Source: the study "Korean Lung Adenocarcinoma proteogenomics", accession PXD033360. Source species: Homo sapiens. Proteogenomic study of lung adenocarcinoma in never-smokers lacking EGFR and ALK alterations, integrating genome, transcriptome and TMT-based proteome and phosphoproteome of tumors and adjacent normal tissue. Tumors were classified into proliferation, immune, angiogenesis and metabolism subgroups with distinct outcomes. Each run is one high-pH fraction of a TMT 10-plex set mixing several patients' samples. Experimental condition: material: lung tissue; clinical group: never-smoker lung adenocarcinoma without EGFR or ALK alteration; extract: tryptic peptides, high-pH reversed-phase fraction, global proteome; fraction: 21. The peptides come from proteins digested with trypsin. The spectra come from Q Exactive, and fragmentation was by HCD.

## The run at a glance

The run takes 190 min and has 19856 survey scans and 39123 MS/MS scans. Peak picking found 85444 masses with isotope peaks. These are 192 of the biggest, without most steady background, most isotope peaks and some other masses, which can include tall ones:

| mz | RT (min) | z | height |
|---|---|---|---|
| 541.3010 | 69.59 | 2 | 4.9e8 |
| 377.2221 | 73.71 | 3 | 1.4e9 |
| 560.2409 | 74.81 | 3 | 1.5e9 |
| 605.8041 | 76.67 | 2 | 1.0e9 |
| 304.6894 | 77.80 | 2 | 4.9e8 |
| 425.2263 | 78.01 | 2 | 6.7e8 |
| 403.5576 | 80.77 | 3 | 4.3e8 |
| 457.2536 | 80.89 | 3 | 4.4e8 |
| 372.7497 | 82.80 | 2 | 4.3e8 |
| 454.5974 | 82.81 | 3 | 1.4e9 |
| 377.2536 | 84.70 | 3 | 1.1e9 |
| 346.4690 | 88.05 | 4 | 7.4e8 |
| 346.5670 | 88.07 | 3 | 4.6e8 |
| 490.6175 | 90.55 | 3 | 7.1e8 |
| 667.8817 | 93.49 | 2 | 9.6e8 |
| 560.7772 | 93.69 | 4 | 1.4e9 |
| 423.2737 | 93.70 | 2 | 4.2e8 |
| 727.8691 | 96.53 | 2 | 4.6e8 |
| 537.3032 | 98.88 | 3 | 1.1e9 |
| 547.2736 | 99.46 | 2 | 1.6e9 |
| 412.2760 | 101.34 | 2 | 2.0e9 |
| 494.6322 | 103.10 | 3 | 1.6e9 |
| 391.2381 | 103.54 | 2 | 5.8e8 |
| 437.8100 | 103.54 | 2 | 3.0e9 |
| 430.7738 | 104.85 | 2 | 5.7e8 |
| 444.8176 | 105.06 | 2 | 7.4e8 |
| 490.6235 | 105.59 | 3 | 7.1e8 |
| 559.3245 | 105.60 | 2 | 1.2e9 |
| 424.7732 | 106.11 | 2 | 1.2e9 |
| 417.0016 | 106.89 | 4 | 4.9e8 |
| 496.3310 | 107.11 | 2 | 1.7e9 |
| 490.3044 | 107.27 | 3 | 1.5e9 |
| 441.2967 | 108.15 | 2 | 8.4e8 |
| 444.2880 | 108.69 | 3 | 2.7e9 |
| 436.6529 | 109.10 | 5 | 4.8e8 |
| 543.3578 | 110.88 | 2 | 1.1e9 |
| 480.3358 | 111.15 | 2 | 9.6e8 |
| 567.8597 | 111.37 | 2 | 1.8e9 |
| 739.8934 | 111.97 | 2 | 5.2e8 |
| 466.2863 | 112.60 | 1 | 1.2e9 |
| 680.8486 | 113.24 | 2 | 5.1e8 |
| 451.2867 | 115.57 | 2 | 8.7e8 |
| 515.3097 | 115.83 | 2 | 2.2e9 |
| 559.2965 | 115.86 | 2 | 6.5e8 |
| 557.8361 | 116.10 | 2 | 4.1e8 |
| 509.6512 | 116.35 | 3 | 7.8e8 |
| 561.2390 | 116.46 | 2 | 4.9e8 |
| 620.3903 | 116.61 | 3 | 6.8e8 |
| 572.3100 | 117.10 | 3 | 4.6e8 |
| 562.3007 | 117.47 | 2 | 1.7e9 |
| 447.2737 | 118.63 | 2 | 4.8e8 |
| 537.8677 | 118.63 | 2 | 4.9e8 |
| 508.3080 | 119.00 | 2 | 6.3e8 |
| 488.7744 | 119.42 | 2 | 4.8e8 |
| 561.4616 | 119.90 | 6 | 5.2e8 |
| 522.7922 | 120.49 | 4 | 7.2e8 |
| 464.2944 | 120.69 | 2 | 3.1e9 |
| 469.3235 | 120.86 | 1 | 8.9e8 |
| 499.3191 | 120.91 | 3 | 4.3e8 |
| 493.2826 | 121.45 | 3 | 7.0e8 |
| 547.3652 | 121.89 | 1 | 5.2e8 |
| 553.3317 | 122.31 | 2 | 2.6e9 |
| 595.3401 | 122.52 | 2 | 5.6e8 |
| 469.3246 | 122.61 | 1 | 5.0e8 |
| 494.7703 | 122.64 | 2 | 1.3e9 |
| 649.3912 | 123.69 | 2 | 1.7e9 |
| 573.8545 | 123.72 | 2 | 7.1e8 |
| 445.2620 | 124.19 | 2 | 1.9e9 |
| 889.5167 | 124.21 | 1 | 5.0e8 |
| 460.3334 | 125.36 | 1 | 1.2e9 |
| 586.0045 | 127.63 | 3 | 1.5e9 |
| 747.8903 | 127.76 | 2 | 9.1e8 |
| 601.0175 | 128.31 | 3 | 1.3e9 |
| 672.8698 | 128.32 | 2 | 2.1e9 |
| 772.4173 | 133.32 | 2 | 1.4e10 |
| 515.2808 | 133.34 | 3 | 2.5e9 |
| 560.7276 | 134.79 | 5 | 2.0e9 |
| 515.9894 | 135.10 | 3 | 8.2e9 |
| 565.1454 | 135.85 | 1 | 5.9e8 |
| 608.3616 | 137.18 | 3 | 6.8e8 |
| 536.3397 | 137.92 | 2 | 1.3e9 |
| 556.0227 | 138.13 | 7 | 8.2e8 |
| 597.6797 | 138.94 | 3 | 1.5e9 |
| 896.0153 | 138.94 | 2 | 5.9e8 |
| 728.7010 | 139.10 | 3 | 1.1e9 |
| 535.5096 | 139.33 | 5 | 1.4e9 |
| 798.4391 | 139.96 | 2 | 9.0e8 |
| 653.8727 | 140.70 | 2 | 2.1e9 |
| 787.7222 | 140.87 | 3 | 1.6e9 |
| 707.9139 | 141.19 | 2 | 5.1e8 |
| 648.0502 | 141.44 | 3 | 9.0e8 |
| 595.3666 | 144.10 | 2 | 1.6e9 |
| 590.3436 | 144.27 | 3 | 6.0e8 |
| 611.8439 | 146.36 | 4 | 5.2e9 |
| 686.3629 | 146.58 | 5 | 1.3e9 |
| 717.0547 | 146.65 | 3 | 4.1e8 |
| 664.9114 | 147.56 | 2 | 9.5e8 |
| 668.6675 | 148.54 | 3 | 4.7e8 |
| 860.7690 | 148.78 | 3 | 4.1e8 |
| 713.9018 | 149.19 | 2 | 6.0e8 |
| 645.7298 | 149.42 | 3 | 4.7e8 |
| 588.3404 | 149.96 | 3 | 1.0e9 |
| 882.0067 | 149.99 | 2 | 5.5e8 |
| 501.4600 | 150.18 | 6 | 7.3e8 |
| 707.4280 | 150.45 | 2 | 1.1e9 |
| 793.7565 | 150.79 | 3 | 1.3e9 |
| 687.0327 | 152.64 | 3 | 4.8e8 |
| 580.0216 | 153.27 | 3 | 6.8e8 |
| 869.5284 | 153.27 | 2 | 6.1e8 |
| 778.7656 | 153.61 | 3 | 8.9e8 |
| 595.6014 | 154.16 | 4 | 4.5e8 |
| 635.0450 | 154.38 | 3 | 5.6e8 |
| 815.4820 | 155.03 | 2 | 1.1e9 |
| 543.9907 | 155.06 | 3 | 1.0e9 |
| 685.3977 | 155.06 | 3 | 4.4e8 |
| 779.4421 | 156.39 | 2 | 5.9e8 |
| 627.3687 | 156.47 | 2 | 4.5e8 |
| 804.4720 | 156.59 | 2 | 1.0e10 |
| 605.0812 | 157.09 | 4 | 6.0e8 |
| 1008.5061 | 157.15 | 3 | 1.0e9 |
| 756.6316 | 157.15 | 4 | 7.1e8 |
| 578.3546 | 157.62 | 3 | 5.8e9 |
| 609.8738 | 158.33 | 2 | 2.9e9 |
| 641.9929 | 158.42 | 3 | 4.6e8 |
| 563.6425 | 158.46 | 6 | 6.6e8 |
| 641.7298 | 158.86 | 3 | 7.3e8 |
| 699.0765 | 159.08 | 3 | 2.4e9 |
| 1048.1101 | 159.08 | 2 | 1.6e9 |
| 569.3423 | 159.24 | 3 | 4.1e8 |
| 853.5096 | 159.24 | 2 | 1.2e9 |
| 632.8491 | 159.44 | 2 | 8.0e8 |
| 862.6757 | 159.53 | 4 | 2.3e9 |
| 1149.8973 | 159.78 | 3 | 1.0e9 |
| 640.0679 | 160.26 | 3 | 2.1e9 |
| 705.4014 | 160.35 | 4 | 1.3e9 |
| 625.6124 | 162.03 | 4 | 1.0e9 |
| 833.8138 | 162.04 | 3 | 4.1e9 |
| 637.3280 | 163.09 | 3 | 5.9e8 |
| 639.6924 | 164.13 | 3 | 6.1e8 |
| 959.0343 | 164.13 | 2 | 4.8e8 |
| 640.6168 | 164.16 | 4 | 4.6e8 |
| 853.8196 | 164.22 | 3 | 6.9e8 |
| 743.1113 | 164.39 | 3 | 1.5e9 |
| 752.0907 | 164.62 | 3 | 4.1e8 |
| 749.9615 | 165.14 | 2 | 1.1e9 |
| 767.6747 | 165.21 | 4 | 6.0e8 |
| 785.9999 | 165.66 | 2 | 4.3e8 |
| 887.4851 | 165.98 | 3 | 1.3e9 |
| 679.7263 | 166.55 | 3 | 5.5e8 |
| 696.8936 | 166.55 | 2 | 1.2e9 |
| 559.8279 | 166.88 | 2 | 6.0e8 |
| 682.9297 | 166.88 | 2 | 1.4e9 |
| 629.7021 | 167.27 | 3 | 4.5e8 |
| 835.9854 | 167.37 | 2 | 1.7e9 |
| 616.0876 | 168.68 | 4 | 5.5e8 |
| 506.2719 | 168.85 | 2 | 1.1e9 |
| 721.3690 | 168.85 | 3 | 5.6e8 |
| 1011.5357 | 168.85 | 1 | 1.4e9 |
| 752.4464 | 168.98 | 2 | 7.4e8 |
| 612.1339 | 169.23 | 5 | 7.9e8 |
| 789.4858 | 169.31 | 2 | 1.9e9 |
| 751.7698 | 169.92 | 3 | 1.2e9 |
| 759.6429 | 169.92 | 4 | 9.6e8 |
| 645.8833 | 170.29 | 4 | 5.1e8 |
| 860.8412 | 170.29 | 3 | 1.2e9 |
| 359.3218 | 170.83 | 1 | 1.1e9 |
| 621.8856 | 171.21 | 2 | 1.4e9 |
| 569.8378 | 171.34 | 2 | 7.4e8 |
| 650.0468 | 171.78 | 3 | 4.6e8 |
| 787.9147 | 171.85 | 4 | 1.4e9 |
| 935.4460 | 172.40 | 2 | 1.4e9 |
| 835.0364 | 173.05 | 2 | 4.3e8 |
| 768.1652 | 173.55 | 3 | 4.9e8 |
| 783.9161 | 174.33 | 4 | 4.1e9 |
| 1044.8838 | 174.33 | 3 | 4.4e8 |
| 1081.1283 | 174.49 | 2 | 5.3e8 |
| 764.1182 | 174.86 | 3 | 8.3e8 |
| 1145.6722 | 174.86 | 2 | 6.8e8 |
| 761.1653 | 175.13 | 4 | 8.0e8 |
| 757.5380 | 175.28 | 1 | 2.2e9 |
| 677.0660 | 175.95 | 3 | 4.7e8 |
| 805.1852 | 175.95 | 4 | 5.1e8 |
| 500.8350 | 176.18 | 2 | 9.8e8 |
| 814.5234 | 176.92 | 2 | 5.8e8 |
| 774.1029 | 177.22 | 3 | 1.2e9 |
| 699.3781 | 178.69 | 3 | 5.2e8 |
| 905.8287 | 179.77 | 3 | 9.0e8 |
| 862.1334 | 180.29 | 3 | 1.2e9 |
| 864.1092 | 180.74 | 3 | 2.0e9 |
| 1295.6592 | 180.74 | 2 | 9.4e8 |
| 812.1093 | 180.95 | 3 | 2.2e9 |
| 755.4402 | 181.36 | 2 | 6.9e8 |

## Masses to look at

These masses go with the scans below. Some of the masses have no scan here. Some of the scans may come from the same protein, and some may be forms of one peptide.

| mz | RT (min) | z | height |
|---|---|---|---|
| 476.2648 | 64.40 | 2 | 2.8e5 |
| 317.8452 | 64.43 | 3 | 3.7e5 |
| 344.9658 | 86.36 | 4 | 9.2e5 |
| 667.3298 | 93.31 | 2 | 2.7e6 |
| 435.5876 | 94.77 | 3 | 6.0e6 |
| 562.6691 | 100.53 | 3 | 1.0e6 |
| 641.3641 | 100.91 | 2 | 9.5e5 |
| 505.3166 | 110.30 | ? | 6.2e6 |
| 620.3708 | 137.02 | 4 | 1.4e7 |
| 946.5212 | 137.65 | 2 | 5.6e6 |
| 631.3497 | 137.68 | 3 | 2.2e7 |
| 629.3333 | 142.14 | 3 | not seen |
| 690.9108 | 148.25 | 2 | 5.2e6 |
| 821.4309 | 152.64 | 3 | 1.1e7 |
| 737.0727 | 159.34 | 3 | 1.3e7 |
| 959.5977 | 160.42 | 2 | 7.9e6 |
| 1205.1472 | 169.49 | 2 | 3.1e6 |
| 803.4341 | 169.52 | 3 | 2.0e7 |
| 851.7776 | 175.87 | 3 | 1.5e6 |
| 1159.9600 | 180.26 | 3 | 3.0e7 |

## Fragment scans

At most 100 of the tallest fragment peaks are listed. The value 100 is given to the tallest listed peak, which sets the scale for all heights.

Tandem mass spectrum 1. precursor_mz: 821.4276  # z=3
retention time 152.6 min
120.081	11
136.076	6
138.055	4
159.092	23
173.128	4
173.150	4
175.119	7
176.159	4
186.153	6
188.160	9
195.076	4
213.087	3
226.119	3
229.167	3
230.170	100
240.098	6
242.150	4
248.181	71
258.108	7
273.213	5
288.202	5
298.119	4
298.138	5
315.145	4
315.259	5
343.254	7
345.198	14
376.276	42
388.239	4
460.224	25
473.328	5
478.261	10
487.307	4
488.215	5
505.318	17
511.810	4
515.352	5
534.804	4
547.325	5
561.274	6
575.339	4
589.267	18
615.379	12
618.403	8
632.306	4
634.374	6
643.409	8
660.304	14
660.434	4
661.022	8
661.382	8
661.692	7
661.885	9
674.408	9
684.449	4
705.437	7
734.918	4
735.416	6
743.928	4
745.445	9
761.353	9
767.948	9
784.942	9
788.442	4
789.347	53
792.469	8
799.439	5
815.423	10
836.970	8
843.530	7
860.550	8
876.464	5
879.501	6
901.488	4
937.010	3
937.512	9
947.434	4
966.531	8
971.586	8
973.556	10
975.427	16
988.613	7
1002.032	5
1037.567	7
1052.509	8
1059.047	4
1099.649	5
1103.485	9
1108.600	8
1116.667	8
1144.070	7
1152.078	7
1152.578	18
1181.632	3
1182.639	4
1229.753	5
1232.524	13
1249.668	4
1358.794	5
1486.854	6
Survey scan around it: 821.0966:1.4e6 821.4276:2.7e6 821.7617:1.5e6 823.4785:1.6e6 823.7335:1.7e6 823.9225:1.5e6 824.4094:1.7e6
Putative IDs: {"[+229.1629]-DDEAEWQELQQSIQRK[+229.1629] at M+1": "confident, 99%"}
Fragment annotation: cleaved tag (230.17) | b5 (789.35) | y1 (376.28) | b2 (460.22) | immonium W (159.09) | b3 (589.27) | b6 (975.43) | b4 (660.30) | b1 (345.20) | b8 (1232.52) | y8 2+ (615.38) | parent-NH3 3+ (815.42) | a5 (761.35) | b7 (1103.49) | y13 2+ isotope (937.51) | y7 (1116.67) | y3-NH3 (643.41) | y6-NH3 (971.59) | y11 2+ (836.97) | y5 (860.55) | y5-NH3 (843.53) | y6 (988.61) | y10 (1486.85) | y10-NH3 2+ (735.42) | a3 (561.27) | y9 (1358.79) | y7-NH3 (1099.65) | y2-NH3 (515.35) | y8 (1229.75) | y10 2+ (743.93) | y3 (660.43) | y12 2+ (901.49) | a4 (632.31) | y15 2+ (1059.05) | a6 (947.43) | y13 2+ (937.01)

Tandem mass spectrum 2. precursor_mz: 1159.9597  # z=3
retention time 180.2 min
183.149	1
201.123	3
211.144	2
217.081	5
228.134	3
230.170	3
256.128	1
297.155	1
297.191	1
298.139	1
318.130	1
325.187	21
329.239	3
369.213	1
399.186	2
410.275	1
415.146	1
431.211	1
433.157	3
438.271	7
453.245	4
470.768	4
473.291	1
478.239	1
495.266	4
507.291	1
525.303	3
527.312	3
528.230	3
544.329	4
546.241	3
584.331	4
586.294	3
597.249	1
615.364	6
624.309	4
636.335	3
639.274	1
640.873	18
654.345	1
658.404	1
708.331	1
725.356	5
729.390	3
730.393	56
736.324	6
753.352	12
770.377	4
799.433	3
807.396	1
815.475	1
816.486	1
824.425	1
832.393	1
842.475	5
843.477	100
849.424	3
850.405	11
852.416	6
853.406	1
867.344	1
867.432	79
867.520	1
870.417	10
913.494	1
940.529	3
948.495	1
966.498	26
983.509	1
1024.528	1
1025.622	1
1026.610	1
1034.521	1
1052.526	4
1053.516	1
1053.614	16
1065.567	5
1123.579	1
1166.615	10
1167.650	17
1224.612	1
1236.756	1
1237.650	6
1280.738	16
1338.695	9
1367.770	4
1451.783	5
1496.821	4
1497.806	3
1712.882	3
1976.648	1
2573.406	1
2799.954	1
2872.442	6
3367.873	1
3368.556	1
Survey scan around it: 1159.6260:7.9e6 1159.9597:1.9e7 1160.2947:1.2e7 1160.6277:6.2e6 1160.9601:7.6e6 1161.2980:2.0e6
Putative IDs: {"[+229.1629]-VGSAADIPINISETDLSLLTATVVPPSGREEP": "fairly confident, 90%"}
Fragment annotation: b7 (843.48) | b6 (730.39) | int PIN (325.19) | b10 (1167.65) | b11 (1280.74) | b9 (1053.61) | y7-H2O (753.35) | y8-H2O (850.41) | int IPIN (438.27) | b5 (615.36) | int SE (217.08) | int PPSGRE (624.31) | b13 (1496.82) | b12 (1367.77) | int PPSGR (495.27) | b4 (544.33) | b8 (940.53) | cleaved tag (230.17) | b1 (329.24) | int SETD (433.16) | b15 (1712.88) | int PINIS (525.30) | int IN (228.13) | int IS (201.12) | int IP (211.14) | int ISET (431.21) | int IP-CO (183.15) | a9 (1025.62) | b3 (473.29) | int SET (318.13) | int PINISE (654.35)

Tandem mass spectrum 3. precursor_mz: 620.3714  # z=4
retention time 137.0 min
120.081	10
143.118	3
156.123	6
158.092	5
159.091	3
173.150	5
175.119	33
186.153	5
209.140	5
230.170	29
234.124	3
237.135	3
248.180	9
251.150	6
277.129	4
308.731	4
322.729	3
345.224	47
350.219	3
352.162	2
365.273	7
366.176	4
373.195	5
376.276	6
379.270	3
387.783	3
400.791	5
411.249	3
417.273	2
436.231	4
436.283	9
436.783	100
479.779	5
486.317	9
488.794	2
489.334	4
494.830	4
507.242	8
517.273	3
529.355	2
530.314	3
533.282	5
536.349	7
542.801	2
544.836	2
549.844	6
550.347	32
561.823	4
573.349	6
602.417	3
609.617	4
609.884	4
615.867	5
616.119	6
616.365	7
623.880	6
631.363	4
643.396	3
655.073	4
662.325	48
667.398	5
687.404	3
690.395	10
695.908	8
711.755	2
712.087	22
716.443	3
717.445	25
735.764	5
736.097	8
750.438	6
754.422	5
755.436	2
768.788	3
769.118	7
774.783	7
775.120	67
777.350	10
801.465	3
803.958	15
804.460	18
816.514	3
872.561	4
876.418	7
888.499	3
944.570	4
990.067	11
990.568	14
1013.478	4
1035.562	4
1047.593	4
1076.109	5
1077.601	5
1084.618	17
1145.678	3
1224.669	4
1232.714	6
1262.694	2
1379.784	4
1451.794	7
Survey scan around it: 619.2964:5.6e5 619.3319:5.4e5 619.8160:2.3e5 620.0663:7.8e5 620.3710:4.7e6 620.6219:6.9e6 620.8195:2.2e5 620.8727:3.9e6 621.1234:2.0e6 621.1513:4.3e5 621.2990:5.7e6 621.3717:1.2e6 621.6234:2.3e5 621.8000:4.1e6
Putative IDs: {"[+229.1629]-GK[+229.1629]LDVQFSGLTK[+229.1629]GDAVR": "confident, 99%"}
Fragment annotation: b4 2+ (436.78) | y3 (345.22) | y1 (175.12) | b6 2+ (550.35) | cleaved tag (230.17) | b14 3+ (712.09) | y13 2+ isotope (804.46) | y13 2+ (803.96) | y11 2+ (690.40) | immonium F (120.08) | b5 2+ (486.32) | b15 3+ isotope (736.10) | b9 2+ (695.91) | parent-NH3 4+ isotope (616.37) | b16 3+ isotope (769.12) | y9 2+ (573.35) | b7 2+ (623.88) | parent-NH3 4+ (616.12) | y10 (1232.71) | y7-NH3 2+ (479.78) | y1-NH3 (158.09) | y12 2+ (754.42) | b8 2+ (667.40) | parent-H2O 4+ (615.87) | b15 3+ (735.76) | int TK[+229.1629]GD (631.36) | b4 (872.56) | y11 (1379.78) | b16 3+ (768.79) | int K[+229.1629]GD (530.31) | b2 2+ (322.73) | b3 2+ (379.27) | y9 (1145.68) | y5 (517.27) | y8 2+ (544.84)

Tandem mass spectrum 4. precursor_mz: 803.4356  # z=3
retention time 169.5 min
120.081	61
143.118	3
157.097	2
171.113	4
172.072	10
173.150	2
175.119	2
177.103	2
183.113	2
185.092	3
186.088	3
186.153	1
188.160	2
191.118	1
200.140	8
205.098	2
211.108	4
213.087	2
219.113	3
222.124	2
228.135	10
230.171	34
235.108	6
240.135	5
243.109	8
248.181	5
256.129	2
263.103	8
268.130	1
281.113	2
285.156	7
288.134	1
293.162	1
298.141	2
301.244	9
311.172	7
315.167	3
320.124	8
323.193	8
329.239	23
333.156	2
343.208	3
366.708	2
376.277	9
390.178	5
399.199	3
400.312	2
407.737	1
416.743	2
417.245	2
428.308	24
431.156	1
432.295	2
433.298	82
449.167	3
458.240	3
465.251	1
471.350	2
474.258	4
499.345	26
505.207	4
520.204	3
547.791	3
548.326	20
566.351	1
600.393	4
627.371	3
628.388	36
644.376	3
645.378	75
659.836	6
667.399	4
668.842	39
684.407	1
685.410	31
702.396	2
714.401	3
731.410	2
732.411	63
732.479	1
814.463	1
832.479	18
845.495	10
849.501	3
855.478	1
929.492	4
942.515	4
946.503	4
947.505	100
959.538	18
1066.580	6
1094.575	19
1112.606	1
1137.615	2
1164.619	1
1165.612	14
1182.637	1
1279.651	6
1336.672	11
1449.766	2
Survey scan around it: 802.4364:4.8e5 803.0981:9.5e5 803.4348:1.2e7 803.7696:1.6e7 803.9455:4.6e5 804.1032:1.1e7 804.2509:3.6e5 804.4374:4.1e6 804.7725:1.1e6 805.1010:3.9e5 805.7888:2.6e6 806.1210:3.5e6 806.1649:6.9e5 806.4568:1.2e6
Putative IDs: {"[+229.1629]-VVAEGFDFANGINISPDGK[+229.1629]": "confident, 99%"}
Fragment annotation: b7 (947.51) | y2 (433.30) | y4 (645.38) | y5 (732.41) | immonium F (120.08) | b4 (628.39) | cleaved tag (230.17) | b5 (685.41) | b3 (499.35) | b2 (428.31) | b1 (329.24) | y3 (548.33) | b8 (1094.58) | y7 (959.54) | b6 (832.48) | b9 (1165.61) | b11 (1336.67) | int IN (228.14) | y6 (845.50) | int NG (172.07) | y1 (376.28) | a1 (301.24) | int IN-CO (200.14) | y4 2+ (323.19) | int ANG (243.11) | int FD (263.10) | int GFD (320.12) | int NGI (285.16) | int FD-CO (235.11) | a8 (1066.58) | b10 (1279.65) | int FANG (390.18) | y7-NH3 (942.52) | b5-H2O (667.40) | b7-H2O (929.49) | a4 (600.39) | int VA (171.11) | int NIS (315.17) | y4-H2O (627.37) | int VA-CO (143.12) | int EGFD (449.17) | int SP (185.09) | int FA (219.11) | y5-H2O (714.40) | int AN (186.09) | int NGIN (399.20) | int GF-CO (177.10) | int PD (213.09) | int GF (205.10) | int SP-CO (157.10) | a2 (400.31) | a9 (1137.62) | int FAN (333.16) | a3 (471.35) | y5 2+ (366.71) | b12 (1449.77) | b6-H2O (814.46) | int FA-CO (191.12)

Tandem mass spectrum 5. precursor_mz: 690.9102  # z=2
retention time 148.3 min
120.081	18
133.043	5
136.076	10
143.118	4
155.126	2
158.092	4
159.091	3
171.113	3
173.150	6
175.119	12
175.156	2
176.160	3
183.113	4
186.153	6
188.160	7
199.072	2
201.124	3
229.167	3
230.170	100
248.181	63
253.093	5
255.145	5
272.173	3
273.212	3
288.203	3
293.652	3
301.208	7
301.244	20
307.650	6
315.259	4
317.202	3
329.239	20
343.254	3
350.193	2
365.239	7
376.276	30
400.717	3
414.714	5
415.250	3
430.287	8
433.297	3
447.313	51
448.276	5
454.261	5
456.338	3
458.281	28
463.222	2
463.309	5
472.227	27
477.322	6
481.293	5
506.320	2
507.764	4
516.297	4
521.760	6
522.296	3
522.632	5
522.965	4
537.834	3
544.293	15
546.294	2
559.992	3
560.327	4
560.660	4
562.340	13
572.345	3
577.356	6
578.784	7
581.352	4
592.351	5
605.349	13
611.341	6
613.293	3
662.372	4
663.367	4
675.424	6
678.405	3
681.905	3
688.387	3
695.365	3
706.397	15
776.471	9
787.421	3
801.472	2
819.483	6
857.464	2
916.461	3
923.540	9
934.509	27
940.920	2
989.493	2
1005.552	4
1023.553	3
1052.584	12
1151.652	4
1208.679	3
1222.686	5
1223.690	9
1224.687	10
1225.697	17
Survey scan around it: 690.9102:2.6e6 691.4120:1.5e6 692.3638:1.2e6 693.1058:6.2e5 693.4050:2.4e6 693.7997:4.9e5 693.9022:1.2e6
Putative IDs: {"[+229.1629]-VEFTIDAK[+229.1629]": "confident, 99%"}
Fragment annotation: cleaved tag (230.17) | y2 (447.31) | y1 (376.28) | b2 (458.28) | b6 (934.51) | a1 (301.24) | b1 (329.24) | immonium F (120.08) | b4 (706.40) | b3 (605.35) | y3 (562.34) | y7 (1052.58) | y5 (776.47) | y6 (923.54) | a2 (430.29) | a3 (577.36) | y4 (675.42) | b5 (819.48) | b7 (1005.55) | parent-H2O 2+ (681.91) | b4-H2O (688.39) | a4 (678.41) | b5-H2O (801.47)

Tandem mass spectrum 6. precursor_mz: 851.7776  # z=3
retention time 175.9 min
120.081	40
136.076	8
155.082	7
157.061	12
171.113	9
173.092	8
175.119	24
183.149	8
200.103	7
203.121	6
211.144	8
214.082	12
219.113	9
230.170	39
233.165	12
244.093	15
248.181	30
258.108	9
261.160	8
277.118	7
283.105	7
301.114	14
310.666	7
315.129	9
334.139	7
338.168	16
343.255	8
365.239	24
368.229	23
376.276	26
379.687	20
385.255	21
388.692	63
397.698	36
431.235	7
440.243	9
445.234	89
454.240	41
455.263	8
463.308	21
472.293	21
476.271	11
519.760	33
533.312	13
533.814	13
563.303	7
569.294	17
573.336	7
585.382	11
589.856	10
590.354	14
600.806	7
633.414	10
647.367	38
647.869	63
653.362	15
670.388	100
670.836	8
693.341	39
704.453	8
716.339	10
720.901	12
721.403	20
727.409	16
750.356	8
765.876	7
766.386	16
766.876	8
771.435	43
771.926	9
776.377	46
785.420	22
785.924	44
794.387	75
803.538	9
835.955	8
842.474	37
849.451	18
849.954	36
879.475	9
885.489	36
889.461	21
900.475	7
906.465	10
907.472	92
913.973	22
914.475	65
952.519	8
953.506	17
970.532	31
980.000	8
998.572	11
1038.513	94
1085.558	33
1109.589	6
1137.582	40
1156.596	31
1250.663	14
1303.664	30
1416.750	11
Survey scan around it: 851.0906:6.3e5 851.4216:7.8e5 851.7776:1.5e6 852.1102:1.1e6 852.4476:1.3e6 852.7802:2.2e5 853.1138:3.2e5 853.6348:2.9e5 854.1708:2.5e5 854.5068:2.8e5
Putative IDs: {"[+229.1629]-GAGS[+27.9949]YTIMVLFADQATPTSPIR": "fairly confident, 85%"}
Fragment annotation: y6 (670.39) | b8 (1038.51) | b7 (907.47) | b6 (794.39) | b6-H2O (776.38) | y7 (771.44) | b9 (1137.58) | immonium F (120.08) | b5 (693.34) | cleaved tag (230.17) | y8 (842.47) | y10 (1085.56) | y9 (970.53) | y11 (1156.60) | y12 (1303.66) | y1 (175.12) | y3-NH3 (368.23) | y3 (385.26) | y4 (472.29) | b7-H2O (889.46) | y9-NH3 (953.51) | int DQ (244.09) | y6-NH3 (653.36) | b10 (1250.66) | int LF-CO (233.17) | y13 (1416.75) | int FA (219.11) | int ADQ (315.13) | a7 (879.48) | int LF (261.16) | y9-H2O (952.52) | int AT (173.09) | int PI-CO (183.15) | int PI (211.14) | y4-NH3 (455.26) | immonium Y (136.08) | int FAD (334.14) | int AT-H2O (155.08) | int QA (200.10) | y5 (573.34) | a9 (1109.59)

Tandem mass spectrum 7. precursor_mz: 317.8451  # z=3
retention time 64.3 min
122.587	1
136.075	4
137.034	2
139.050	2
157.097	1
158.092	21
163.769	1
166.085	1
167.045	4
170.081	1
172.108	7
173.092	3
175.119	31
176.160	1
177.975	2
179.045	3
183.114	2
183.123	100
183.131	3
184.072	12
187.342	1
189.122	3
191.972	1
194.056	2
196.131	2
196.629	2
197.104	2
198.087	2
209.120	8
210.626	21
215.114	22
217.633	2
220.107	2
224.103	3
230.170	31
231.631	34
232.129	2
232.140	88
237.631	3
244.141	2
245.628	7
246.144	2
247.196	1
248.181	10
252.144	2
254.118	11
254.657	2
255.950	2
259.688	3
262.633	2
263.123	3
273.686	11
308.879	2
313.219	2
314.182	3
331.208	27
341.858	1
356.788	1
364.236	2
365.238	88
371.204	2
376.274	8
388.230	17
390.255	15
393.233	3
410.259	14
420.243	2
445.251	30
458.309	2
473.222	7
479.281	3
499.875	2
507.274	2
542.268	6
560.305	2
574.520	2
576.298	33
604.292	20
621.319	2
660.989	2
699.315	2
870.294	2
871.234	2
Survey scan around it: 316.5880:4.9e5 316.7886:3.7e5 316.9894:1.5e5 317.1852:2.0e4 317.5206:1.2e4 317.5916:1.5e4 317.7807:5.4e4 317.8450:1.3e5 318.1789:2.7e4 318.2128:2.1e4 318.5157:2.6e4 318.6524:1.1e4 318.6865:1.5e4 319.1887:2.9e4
Putative IDs: {"[+229.1629]-YNGGVGR": "confident, 99%"}
Fragment annotation: y2 (232.14) | a1 (365.24) | cleaved tag (230.17) | y1 (175.12) | y5 (445.25) | y3 (331.21) | y2-NH3 (215.11) | y1-NH3 (158.09) | b4-NH3 (604.29) | y4 (388.23) | y6-NH3 (542.27) | immonium Y (136.08) | a2 (479.28) | b1 (393.23) | y3-NH3 (314.18) | b2 (507.27) | b4 (621.32) | y4-NH3 (371.20) | int GV (157.10)

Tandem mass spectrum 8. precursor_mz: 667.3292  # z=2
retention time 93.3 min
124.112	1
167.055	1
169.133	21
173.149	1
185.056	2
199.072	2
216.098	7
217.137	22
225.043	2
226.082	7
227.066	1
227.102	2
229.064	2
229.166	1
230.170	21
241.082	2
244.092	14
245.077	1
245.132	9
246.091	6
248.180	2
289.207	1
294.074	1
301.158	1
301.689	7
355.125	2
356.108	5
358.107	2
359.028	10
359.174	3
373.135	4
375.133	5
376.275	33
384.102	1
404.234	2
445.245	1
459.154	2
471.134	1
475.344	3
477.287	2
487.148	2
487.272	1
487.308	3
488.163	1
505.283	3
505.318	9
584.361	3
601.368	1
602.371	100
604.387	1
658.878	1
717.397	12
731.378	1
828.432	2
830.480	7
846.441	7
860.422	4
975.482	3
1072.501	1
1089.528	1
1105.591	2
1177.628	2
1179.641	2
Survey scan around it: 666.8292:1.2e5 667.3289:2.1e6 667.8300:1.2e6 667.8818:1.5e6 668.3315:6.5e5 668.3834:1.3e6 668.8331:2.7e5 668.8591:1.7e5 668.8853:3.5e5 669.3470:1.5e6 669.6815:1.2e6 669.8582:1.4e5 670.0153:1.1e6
Putative IDs: {"IMNEEDPEK[+229.1629]": "confident, 99%"}
Fragment annotation: y3 (602.37) | y1 (376.28) | a2 (217.14) | cleaved tag (230.17) | int NE (244.09) | y4 (717.40) | b2 (245.13) | y2 (505.32) | y5 (846.44) | int NE-CO (216.10) | int NE-H2O (226.08) | int MN (246.09) | int MNE (375.13) | int NEE (373.14) | y3-H2O (584.36) | b3 (359.17) | y6 (975.48) | y2-H2O (487.31) | y5-H2O (828.43) | int NEE-H2O (355.13) | int PE (227.10) | int ED-H2O (227.07) | int ED (245.08) | y7 (1089.53) | int NEED (488.16) | y7-NH3 (1072.50)

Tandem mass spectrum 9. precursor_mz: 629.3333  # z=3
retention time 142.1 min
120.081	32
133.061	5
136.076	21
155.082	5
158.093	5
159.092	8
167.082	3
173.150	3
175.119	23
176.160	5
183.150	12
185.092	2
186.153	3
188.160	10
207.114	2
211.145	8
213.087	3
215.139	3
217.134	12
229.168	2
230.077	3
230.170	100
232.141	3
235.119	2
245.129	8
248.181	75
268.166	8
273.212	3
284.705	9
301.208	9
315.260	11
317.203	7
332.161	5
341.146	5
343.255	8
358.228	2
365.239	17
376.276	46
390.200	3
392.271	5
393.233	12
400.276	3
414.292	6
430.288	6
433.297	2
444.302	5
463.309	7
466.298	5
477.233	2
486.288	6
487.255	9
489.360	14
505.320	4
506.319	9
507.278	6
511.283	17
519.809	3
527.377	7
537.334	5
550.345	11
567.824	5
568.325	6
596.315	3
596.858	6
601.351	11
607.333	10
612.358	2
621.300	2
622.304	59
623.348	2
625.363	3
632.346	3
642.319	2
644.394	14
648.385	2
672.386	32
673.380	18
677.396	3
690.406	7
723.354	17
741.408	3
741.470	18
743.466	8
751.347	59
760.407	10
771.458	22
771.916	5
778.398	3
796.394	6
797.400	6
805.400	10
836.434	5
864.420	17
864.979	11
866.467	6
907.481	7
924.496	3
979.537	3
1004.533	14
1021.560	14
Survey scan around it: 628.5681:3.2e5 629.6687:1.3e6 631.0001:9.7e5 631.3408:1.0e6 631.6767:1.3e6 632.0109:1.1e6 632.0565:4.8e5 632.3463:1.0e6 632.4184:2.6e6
Putative IDs: {"[+229.1629]-YGGDEIPFSPYRVR at M+1": "confident, 99%"}
Fragment annotation: cleaved tag (230.17) | b4 (622.30) | b5 (751.35) | immonium F (120.08) | y1 (175.12) | immonium Y (136.08) | y5-NH3 (673.38) | y8 2+ (511.28) | a5 (723.35) | a1 (365.24) | y8-NH3 (1004.53) | y8 (1021.56) | b1 (393.23) | y6-NH3 (760.41) | int EIPF (487.26) | y5 (690.41) | y7-NH3 (907.48) | y3 (430.29) | b3 (507.28) | y9 2+ isotope (568.33) | b12-H2O 2+ (797.40) | int PFS (332.16) | y9 2+ (567.82) | y1-NH3 (158.09) | y10 2+ (632.35) | int GGD (230.08)

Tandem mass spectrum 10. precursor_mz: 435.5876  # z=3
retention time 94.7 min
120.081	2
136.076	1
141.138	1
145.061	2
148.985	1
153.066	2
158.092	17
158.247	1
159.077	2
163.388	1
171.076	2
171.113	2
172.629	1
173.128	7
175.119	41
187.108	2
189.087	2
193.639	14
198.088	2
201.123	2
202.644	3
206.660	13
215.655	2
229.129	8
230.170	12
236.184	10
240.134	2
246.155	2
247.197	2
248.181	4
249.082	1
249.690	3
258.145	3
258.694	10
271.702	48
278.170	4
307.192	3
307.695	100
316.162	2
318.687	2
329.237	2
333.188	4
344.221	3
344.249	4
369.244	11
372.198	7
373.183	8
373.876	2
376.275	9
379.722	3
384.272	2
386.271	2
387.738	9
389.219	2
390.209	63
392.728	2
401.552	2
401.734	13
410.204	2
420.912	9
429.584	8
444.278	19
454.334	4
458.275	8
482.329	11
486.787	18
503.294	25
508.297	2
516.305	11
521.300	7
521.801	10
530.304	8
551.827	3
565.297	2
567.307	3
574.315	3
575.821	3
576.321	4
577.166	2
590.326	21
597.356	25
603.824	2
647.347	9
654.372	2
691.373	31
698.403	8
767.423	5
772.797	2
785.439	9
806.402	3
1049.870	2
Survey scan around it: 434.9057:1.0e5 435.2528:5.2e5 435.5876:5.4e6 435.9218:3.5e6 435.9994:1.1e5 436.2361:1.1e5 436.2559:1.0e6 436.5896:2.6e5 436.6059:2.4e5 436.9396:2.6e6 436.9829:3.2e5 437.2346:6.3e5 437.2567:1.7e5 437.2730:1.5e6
Putative IDs: {"[+229.1629]-RLDTSLGSAR": "confident, 99%"}
Fragment annotation: b3 2+ (307.70) | y4 (390.21) | y1 (175.12) | y7 (691.37) | y5 (503.29) | b3-NH3 (597.36) | y6 (590.33) | b7 2+ (486.79) | y1-NH3 (158.09) | b1 2+ (193.64) | b5 2+ (401.73) | cleaved tag (230.17) | b2-NH3 (482.33) | b5-NH3 (785.44) | b8 2+ (530.30) | y2-NH3 (229.13) | y4-NH3 (373.18) | parent-H2O 3+ (429.58) | b6 2+ (458.28) | b4-NH3 (698.40) | b8-H2O 2+ (521.30) | int SL-CO (173.13) | y4-H2O (372.20) | y3 (333.19) | y8 (806.40) | int SLG (258.15) | b5-H2O 2+ (392.73) | y3-NH3 (316.16) | b1 (386.27) | int TS (189.09) | int LG (171.11) | y2 (246.16) | int SLG-H2O (240.13) | int GS (145.06) | int SA (159.08) | int TS-H2O (171.08) | int SL (201.12)

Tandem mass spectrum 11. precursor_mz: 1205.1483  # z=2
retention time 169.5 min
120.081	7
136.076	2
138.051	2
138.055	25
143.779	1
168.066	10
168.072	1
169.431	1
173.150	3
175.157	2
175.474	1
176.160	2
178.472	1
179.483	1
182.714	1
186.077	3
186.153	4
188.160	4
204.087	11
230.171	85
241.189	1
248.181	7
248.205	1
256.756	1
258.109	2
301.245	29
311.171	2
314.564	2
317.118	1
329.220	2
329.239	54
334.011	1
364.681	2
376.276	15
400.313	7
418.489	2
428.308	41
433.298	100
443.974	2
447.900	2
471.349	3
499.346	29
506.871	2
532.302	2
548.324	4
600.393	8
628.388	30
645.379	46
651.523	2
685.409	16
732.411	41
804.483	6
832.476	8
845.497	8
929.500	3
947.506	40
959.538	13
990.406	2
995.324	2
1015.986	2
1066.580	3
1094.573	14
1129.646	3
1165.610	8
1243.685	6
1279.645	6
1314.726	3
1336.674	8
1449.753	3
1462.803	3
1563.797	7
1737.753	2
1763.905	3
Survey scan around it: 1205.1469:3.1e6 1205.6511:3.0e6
Putative IDs: {"[+229.1629]-VVAEGFDFANGINISPDGK[+229.1629] at M+1": "confident, 99%"}
Fragment annotation: y2 (433.30) | cleaved tag (230.17) | b1 (329.24) | y4 (645.38) | b2 (428.31) | y5 (732.41) | b7 (947.51) | b4 (628.39) | b3 (499.35) | a1 (301.25) | b5 (685.41) | y1 (376.28) | b8 (1094.57) | y7 (959.54) | a4 (600.39) | b9 (1165.61) | b11 (1336.67) | y6 (845.50) | b6 (832.48) | b13 (1563.80) | a2 (400.31) | immonium F (120.08) | a6 (804.48) | y10 (1243.69) | b10 (1279.65) | y3 (548.32) | a8 (1066.58) | y9 (1129.65) | b15 (1763.91) | y11 (1314.73) | b7-H2O (929.50) | b12 (1449.75) | a3 (471.35) | int AEG (258.11)

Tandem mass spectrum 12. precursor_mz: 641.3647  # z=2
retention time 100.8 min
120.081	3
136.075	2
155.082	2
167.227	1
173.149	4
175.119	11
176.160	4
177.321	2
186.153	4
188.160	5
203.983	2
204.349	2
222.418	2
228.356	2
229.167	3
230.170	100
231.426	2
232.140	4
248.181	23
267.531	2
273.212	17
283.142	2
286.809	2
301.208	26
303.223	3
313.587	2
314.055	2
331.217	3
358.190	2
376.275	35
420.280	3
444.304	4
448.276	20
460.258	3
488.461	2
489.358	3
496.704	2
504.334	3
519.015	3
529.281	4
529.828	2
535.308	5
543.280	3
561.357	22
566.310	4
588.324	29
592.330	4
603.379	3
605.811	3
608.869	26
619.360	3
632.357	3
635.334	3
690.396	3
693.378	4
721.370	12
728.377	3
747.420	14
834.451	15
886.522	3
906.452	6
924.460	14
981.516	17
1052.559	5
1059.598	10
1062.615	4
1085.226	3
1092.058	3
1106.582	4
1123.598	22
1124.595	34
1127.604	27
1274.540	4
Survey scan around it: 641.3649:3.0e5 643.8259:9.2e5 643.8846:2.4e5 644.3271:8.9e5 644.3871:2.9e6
Putative IDs: {"[+229.1629]-AFSGEGQK[+229.1629]": "confident, 99%"}
Fragment annotation: cleaved tag (230.17) | y1 (376.28) | b1 (301.21) | y3 (561.36) | b2 (448.28) | a1 (273.21) | y7 (981.52) | y6 (834.45) | y5 (747.42) | b5 (721.37) | b7 (906.45) | b3 (535.31) | a5 (693.38) | b4 (592.33) | y2 (504.33) | y4 (690.40) | parent-H2O 2+ (632.36) | immonium F (120.08) | a2 (420.28)

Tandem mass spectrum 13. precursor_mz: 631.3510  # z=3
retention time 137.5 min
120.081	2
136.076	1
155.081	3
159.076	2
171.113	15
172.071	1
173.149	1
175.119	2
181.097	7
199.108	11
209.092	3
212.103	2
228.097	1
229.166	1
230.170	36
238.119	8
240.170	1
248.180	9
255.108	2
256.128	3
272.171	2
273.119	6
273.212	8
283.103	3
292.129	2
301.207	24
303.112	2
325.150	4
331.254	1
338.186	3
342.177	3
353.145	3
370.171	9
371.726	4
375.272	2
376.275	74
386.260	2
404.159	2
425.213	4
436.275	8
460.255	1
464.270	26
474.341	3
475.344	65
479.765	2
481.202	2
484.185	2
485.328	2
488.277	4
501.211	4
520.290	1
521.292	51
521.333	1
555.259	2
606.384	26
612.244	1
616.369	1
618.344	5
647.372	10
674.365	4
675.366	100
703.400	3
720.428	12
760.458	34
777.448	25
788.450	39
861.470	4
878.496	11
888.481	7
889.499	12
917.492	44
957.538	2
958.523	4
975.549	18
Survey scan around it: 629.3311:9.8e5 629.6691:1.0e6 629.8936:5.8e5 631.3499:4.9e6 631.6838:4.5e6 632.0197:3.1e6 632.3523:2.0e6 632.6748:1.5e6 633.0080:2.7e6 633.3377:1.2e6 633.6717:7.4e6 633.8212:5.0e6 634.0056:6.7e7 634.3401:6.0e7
Putative IDs: {"[+229.1629]-AYGPGIEPTGNMVK[+229.1629]": "confident, 99%"}
Fragment annotation: b5 (675.37) | y1 (376.28) | y2 (475.34) | b3 (521.29) | b7 (917.49) | b6 (788.45) | cleaved tag (230.17) | a6 (760.46) | b2 (464.27) | y3 (606.38) | y5 (777.45) | b1 (301.21) | y7 (975.55) | int GI (171.11) | a7 (889.50) | y4 (720.43) | int PT (199.11) | y6 (878.50) | a5 (647.37) | int PTGN (370.17) | a1 (273.21) | int PTG-H2O (238.12) | a2 (436.28) | int PT-H2O (181.10) | int TGN (273.12) | b4 (618.34) | int PTGNM (501.21) | y7 2+ (488.28) | y7-NH3 (958.52) | y6-NH3 (861.47) | int PTG (256.13) | y4-NH3 (703.40) | int GP (155.08) | y7-H2O (957.54) | y7-NH3 2+ (479.77) | int TGN-H2O (255.11) | int TGNM (404.16) | int GNM (303.11) | int GPG (212.10) | int TG (159.08) | immonium Y (136.08) | int GN (172.07)

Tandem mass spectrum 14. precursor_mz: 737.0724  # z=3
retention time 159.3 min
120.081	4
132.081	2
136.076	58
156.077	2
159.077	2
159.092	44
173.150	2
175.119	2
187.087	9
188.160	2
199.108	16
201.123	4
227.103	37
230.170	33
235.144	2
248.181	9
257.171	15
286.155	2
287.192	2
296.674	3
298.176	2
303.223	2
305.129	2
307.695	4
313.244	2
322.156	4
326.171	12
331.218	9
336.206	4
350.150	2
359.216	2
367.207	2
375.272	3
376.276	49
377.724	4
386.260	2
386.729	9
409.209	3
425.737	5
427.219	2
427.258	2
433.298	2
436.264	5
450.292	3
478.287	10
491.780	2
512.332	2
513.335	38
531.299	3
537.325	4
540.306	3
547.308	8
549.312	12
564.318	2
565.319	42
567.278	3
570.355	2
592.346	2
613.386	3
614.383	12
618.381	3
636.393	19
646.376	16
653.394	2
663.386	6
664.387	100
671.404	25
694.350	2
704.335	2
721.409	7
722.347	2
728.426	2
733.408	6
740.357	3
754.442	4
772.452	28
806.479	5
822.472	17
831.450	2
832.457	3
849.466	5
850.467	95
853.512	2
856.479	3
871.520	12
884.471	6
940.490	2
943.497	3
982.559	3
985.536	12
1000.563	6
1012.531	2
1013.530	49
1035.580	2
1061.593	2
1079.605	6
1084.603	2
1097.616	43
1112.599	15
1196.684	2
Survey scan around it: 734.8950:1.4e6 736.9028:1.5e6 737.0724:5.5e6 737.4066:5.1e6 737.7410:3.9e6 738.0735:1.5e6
Putative IDs: {"[+229.1629]-TFSVWYVPEVTGTHK[+229.1629]": "confident, 99%"}
Fragment annotation: b4 (664.39) | b5 (850.47) | immonium Y (136.08) | b6 (1013.53) | y1 (376.28) | immonium W (159.09) | y8 (1097.62) | b3 (565.32) | y2 (513.34) | int PE (227.10) | cleaved tag (230.17) | y5 (772.45) | y4 (671.40) | a4 (636.39) | a5 (822.47) | b4-H2O (646.38) | int PE-CO (199.11) | b7 (1112.60) | y2 2+ (257.17) | y6 (871.52) | int VPE (326.17) | a6 (985.54) | y8 2+ (549.31) | y3 (614.38) | b2 (478.29) | y5 2+ (386.73) | b1 (331.22) | b3-H2O (547.31) | y8-H2O (1079.61) | y7 (1000.56) | y6 2+ (436.26) | a3 (537.33) | y5-H2O (754.44) | immonium F (120.08) | y5-H2O 2+ (377.72) | int VT (201.12) | y3 2+ (307.70) | int WY-CO (322.16) | y4 2+ (336.21) | b5-H2O (832.46) | y8-H2O 2+ (540.31) | a2 (450.29) | y7-H2O (982.56) | y4-H2O (653.39) | int WY (350.15) | int PEVT (427.22) | a7 (1084.60) | a1 (303.22) | y7-H2O 2+ (491.78) | y9 (1196.68) | int VW (286.16) | y6-H2O 2+ (427.26) | y6-H2O (853.51) | int TG (159.08)

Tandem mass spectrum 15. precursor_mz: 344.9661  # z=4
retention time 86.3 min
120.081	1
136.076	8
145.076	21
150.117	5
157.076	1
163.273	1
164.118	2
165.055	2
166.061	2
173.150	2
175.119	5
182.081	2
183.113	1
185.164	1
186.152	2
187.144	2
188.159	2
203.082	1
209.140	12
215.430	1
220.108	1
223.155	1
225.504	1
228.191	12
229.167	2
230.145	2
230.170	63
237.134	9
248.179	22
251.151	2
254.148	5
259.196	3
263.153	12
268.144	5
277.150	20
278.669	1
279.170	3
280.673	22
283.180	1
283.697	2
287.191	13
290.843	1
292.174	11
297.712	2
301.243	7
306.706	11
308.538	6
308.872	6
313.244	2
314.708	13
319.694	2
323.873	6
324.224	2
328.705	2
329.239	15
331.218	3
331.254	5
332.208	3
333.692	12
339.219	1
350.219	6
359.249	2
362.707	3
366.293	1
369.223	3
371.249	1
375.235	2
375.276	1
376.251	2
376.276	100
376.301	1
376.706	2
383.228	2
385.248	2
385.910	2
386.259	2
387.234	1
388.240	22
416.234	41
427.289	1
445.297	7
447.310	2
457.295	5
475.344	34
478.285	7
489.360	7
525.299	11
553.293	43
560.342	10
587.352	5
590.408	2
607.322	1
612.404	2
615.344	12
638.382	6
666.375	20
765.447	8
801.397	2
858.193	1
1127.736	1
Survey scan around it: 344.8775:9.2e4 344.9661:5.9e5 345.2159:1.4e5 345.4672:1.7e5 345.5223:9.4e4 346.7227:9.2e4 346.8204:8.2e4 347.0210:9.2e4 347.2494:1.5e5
Putative IDs: {"[+229.1629]-GEHLVHVK[+229.1629]": "confident, 99%"}
Fragment annotation: y1 (376.28) | cleaved tag (230.17) | b3 (553.29) | b2 (416.23) | y2 (475.34) | a2 (388.24) | b3 2+ (277.15) | b4 (666.38) | b1 (287.19) | int VH-CO (209.14) | b4 2+ (333.69) | y3 2+ (306.71) | a3 (525.30) | int VH (237.13) | b5 (765.45) | int HLV (350.22) | a4 (638.38) | b3-H2O 2+ (268.14) | a1 (259.20) | y3 (612.40) | y1-NH3 (359.25) | int HL (251.15) | b5 2+ (383.23) | int HL-CO (223.16)

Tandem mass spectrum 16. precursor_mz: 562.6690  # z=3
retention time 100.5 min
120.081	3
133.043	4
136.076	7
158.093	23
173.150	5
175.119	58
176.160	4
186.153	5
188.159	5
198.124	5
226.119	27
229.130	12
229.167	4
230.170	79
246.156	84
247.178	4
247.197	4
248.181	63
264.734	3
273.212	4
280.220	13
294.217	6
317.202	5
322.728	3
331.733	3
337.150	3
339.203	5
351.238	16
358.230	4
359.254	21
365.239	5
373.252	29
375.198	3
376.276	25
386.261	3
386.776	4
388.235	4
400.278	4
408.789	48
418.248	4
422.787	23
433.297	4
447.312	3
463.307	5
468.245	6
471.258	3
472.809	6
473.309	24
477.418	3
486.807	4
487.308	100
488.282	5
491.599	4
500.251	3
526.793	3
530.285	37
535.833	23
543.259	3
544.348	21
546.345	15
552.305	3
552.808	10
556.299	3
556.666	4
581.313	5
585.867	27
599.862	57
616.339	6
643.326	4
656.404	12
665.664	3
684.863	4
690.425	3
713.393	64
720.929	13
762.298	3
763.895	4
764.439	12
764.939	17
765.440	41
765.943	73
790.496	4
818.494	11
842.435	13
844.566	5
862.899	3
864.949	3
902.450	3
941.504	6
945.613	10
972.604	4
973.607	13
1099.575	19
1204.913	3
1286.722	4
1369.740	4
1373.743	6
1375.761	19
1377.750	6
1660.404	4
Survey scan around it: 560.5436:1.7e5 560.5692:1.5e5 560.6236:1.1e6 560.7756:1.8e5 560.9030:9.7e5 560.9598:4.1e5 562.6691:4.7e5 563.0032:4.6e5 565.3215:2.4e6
Putative IDs: {"[+229.1629]-K[+229.1629]GTVEPQLEAR": "confident, 99%"}
Fragment annotation: b5 2+ (487.31) | y2 (246.16) | cleaved tag (230.17) | y6 (713.39) | y1 (175.12) | b7 2+ (599.86) | b3 2+ (373.25) | int PQ (226.12) | b4 2+ (422.79) | b6 2+ (535.83) | y1-NH3 (158.09) | y10 (1099.58) | y7 (842.44) | b5 (973.61) | b9 2+ (720.93) | y2-NH3 (229.13) | b8 2+ (656.40) | a5 (945.61) | y5 (616.34) | int EPQL (468.25) | b1 2+ (294.22) | y8 (941.50) | int PQL (339.20) | y4 (488.28) | b4 (844.57) | int PQ-CO (198.12) | parent-H2O 3+ (556.67) | y3 (375.20) | y8 2+ (471.26) | b2 2+ (322.73)

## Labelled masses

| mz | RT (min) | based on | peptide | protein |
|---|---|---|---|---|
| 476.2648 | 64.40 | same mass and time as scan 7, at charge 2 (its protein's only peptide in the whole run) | [+229.1629]-YNGGVGR | RPL17 (rests on one peptide) |
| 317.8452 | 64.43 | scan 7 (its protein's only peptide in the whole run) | [+229.1629]-YNGGVGR | RPL17 (rests on one peptide) |
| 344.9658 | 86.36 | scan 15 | [+229.1629]-GEHLVHVK[+229.1629] | FLNA |
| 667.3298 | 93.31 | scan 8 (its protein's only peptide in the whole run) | IMNEEDPEK[+229.1629] | CCDC47 (rests on one peptide) |
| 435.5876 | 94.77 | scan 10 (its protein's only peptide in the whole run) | [+229.1629]-RLDTSLGSAR | MSRB2 (rests on one peptide) |
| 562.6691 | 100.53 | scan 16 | [+229.1629]-K[+229.1629]GTVEPQLEAR | FLNA |
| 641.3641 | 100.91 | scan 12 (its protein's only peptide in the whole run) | [+229.1629]-AFSGEGQK[+229.1629] | UBXN2B (rests on one peptide) |
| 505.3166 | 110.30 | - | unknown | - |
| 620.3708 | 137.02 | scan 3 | [+229.1629]-GK[+229.1629]LDVQFSGLTK[+229.1629]GDAVR | FLNA |
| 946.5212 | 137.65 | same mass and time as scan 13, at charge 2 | [+229.1629]-AYGPGIEPTGNMVK[+229.1629] | FLNA |
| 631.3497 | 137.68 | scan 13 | [+229.1629]-AYGPGIEPTGNMVK[+229.1629] | FLNA |
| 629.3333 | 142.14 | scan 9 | [+229.1629]-YGGDEIPFSPYRVR at M+1 | FLNA |
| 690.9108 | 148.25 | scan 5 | [+229.1629]-VEFTIDAK[+229.1629] | FLNA |
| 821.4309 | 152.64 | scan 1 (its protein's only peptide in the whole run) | [+229.1629]-DDEAEWQELQQSIQRK[+229.1629] at M+1 | SEC63 (rests on one peptide) |
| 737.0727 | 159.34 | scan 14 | [+229.1629]-TFSVWYVPEVTGTHK[+229.1629] | FLNA |
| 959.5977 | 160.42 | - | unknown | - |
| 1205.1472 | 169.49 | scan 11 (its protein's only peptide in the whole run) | [+229.1629]-VVAEGFDFANGINISPDGK[+229.1629] at M+1 | PON1 (rests on one peptide) |
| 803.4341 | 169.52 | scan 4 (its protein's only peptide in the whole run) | [+229.1629]-VVAEGFDFANGINISPDGK[+229.1629] | PON1 (rests on one peptide) |
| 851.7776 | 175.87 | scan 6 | [+229.1629]-GAGS[+27.9949]YTIMVLFADQATPTSPIR | FLNA |
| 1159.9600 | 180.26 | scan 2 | [+229.1629]-VGSAADIPINISETDLSLLTATVVPPSGREEP | FLNA |

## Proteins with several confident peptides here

- Scans 2, 3, 5, 6, 9, 13, 14, 15 and 16: 9 peptides of Filamin-A (FLNA, P21333). These scans cover residues 286-299, 341-355, 427-437, 842-863, 905-921, 1566-1573, 1622-1635, 1965-1996 and 2017-2024 of its 2647 residues.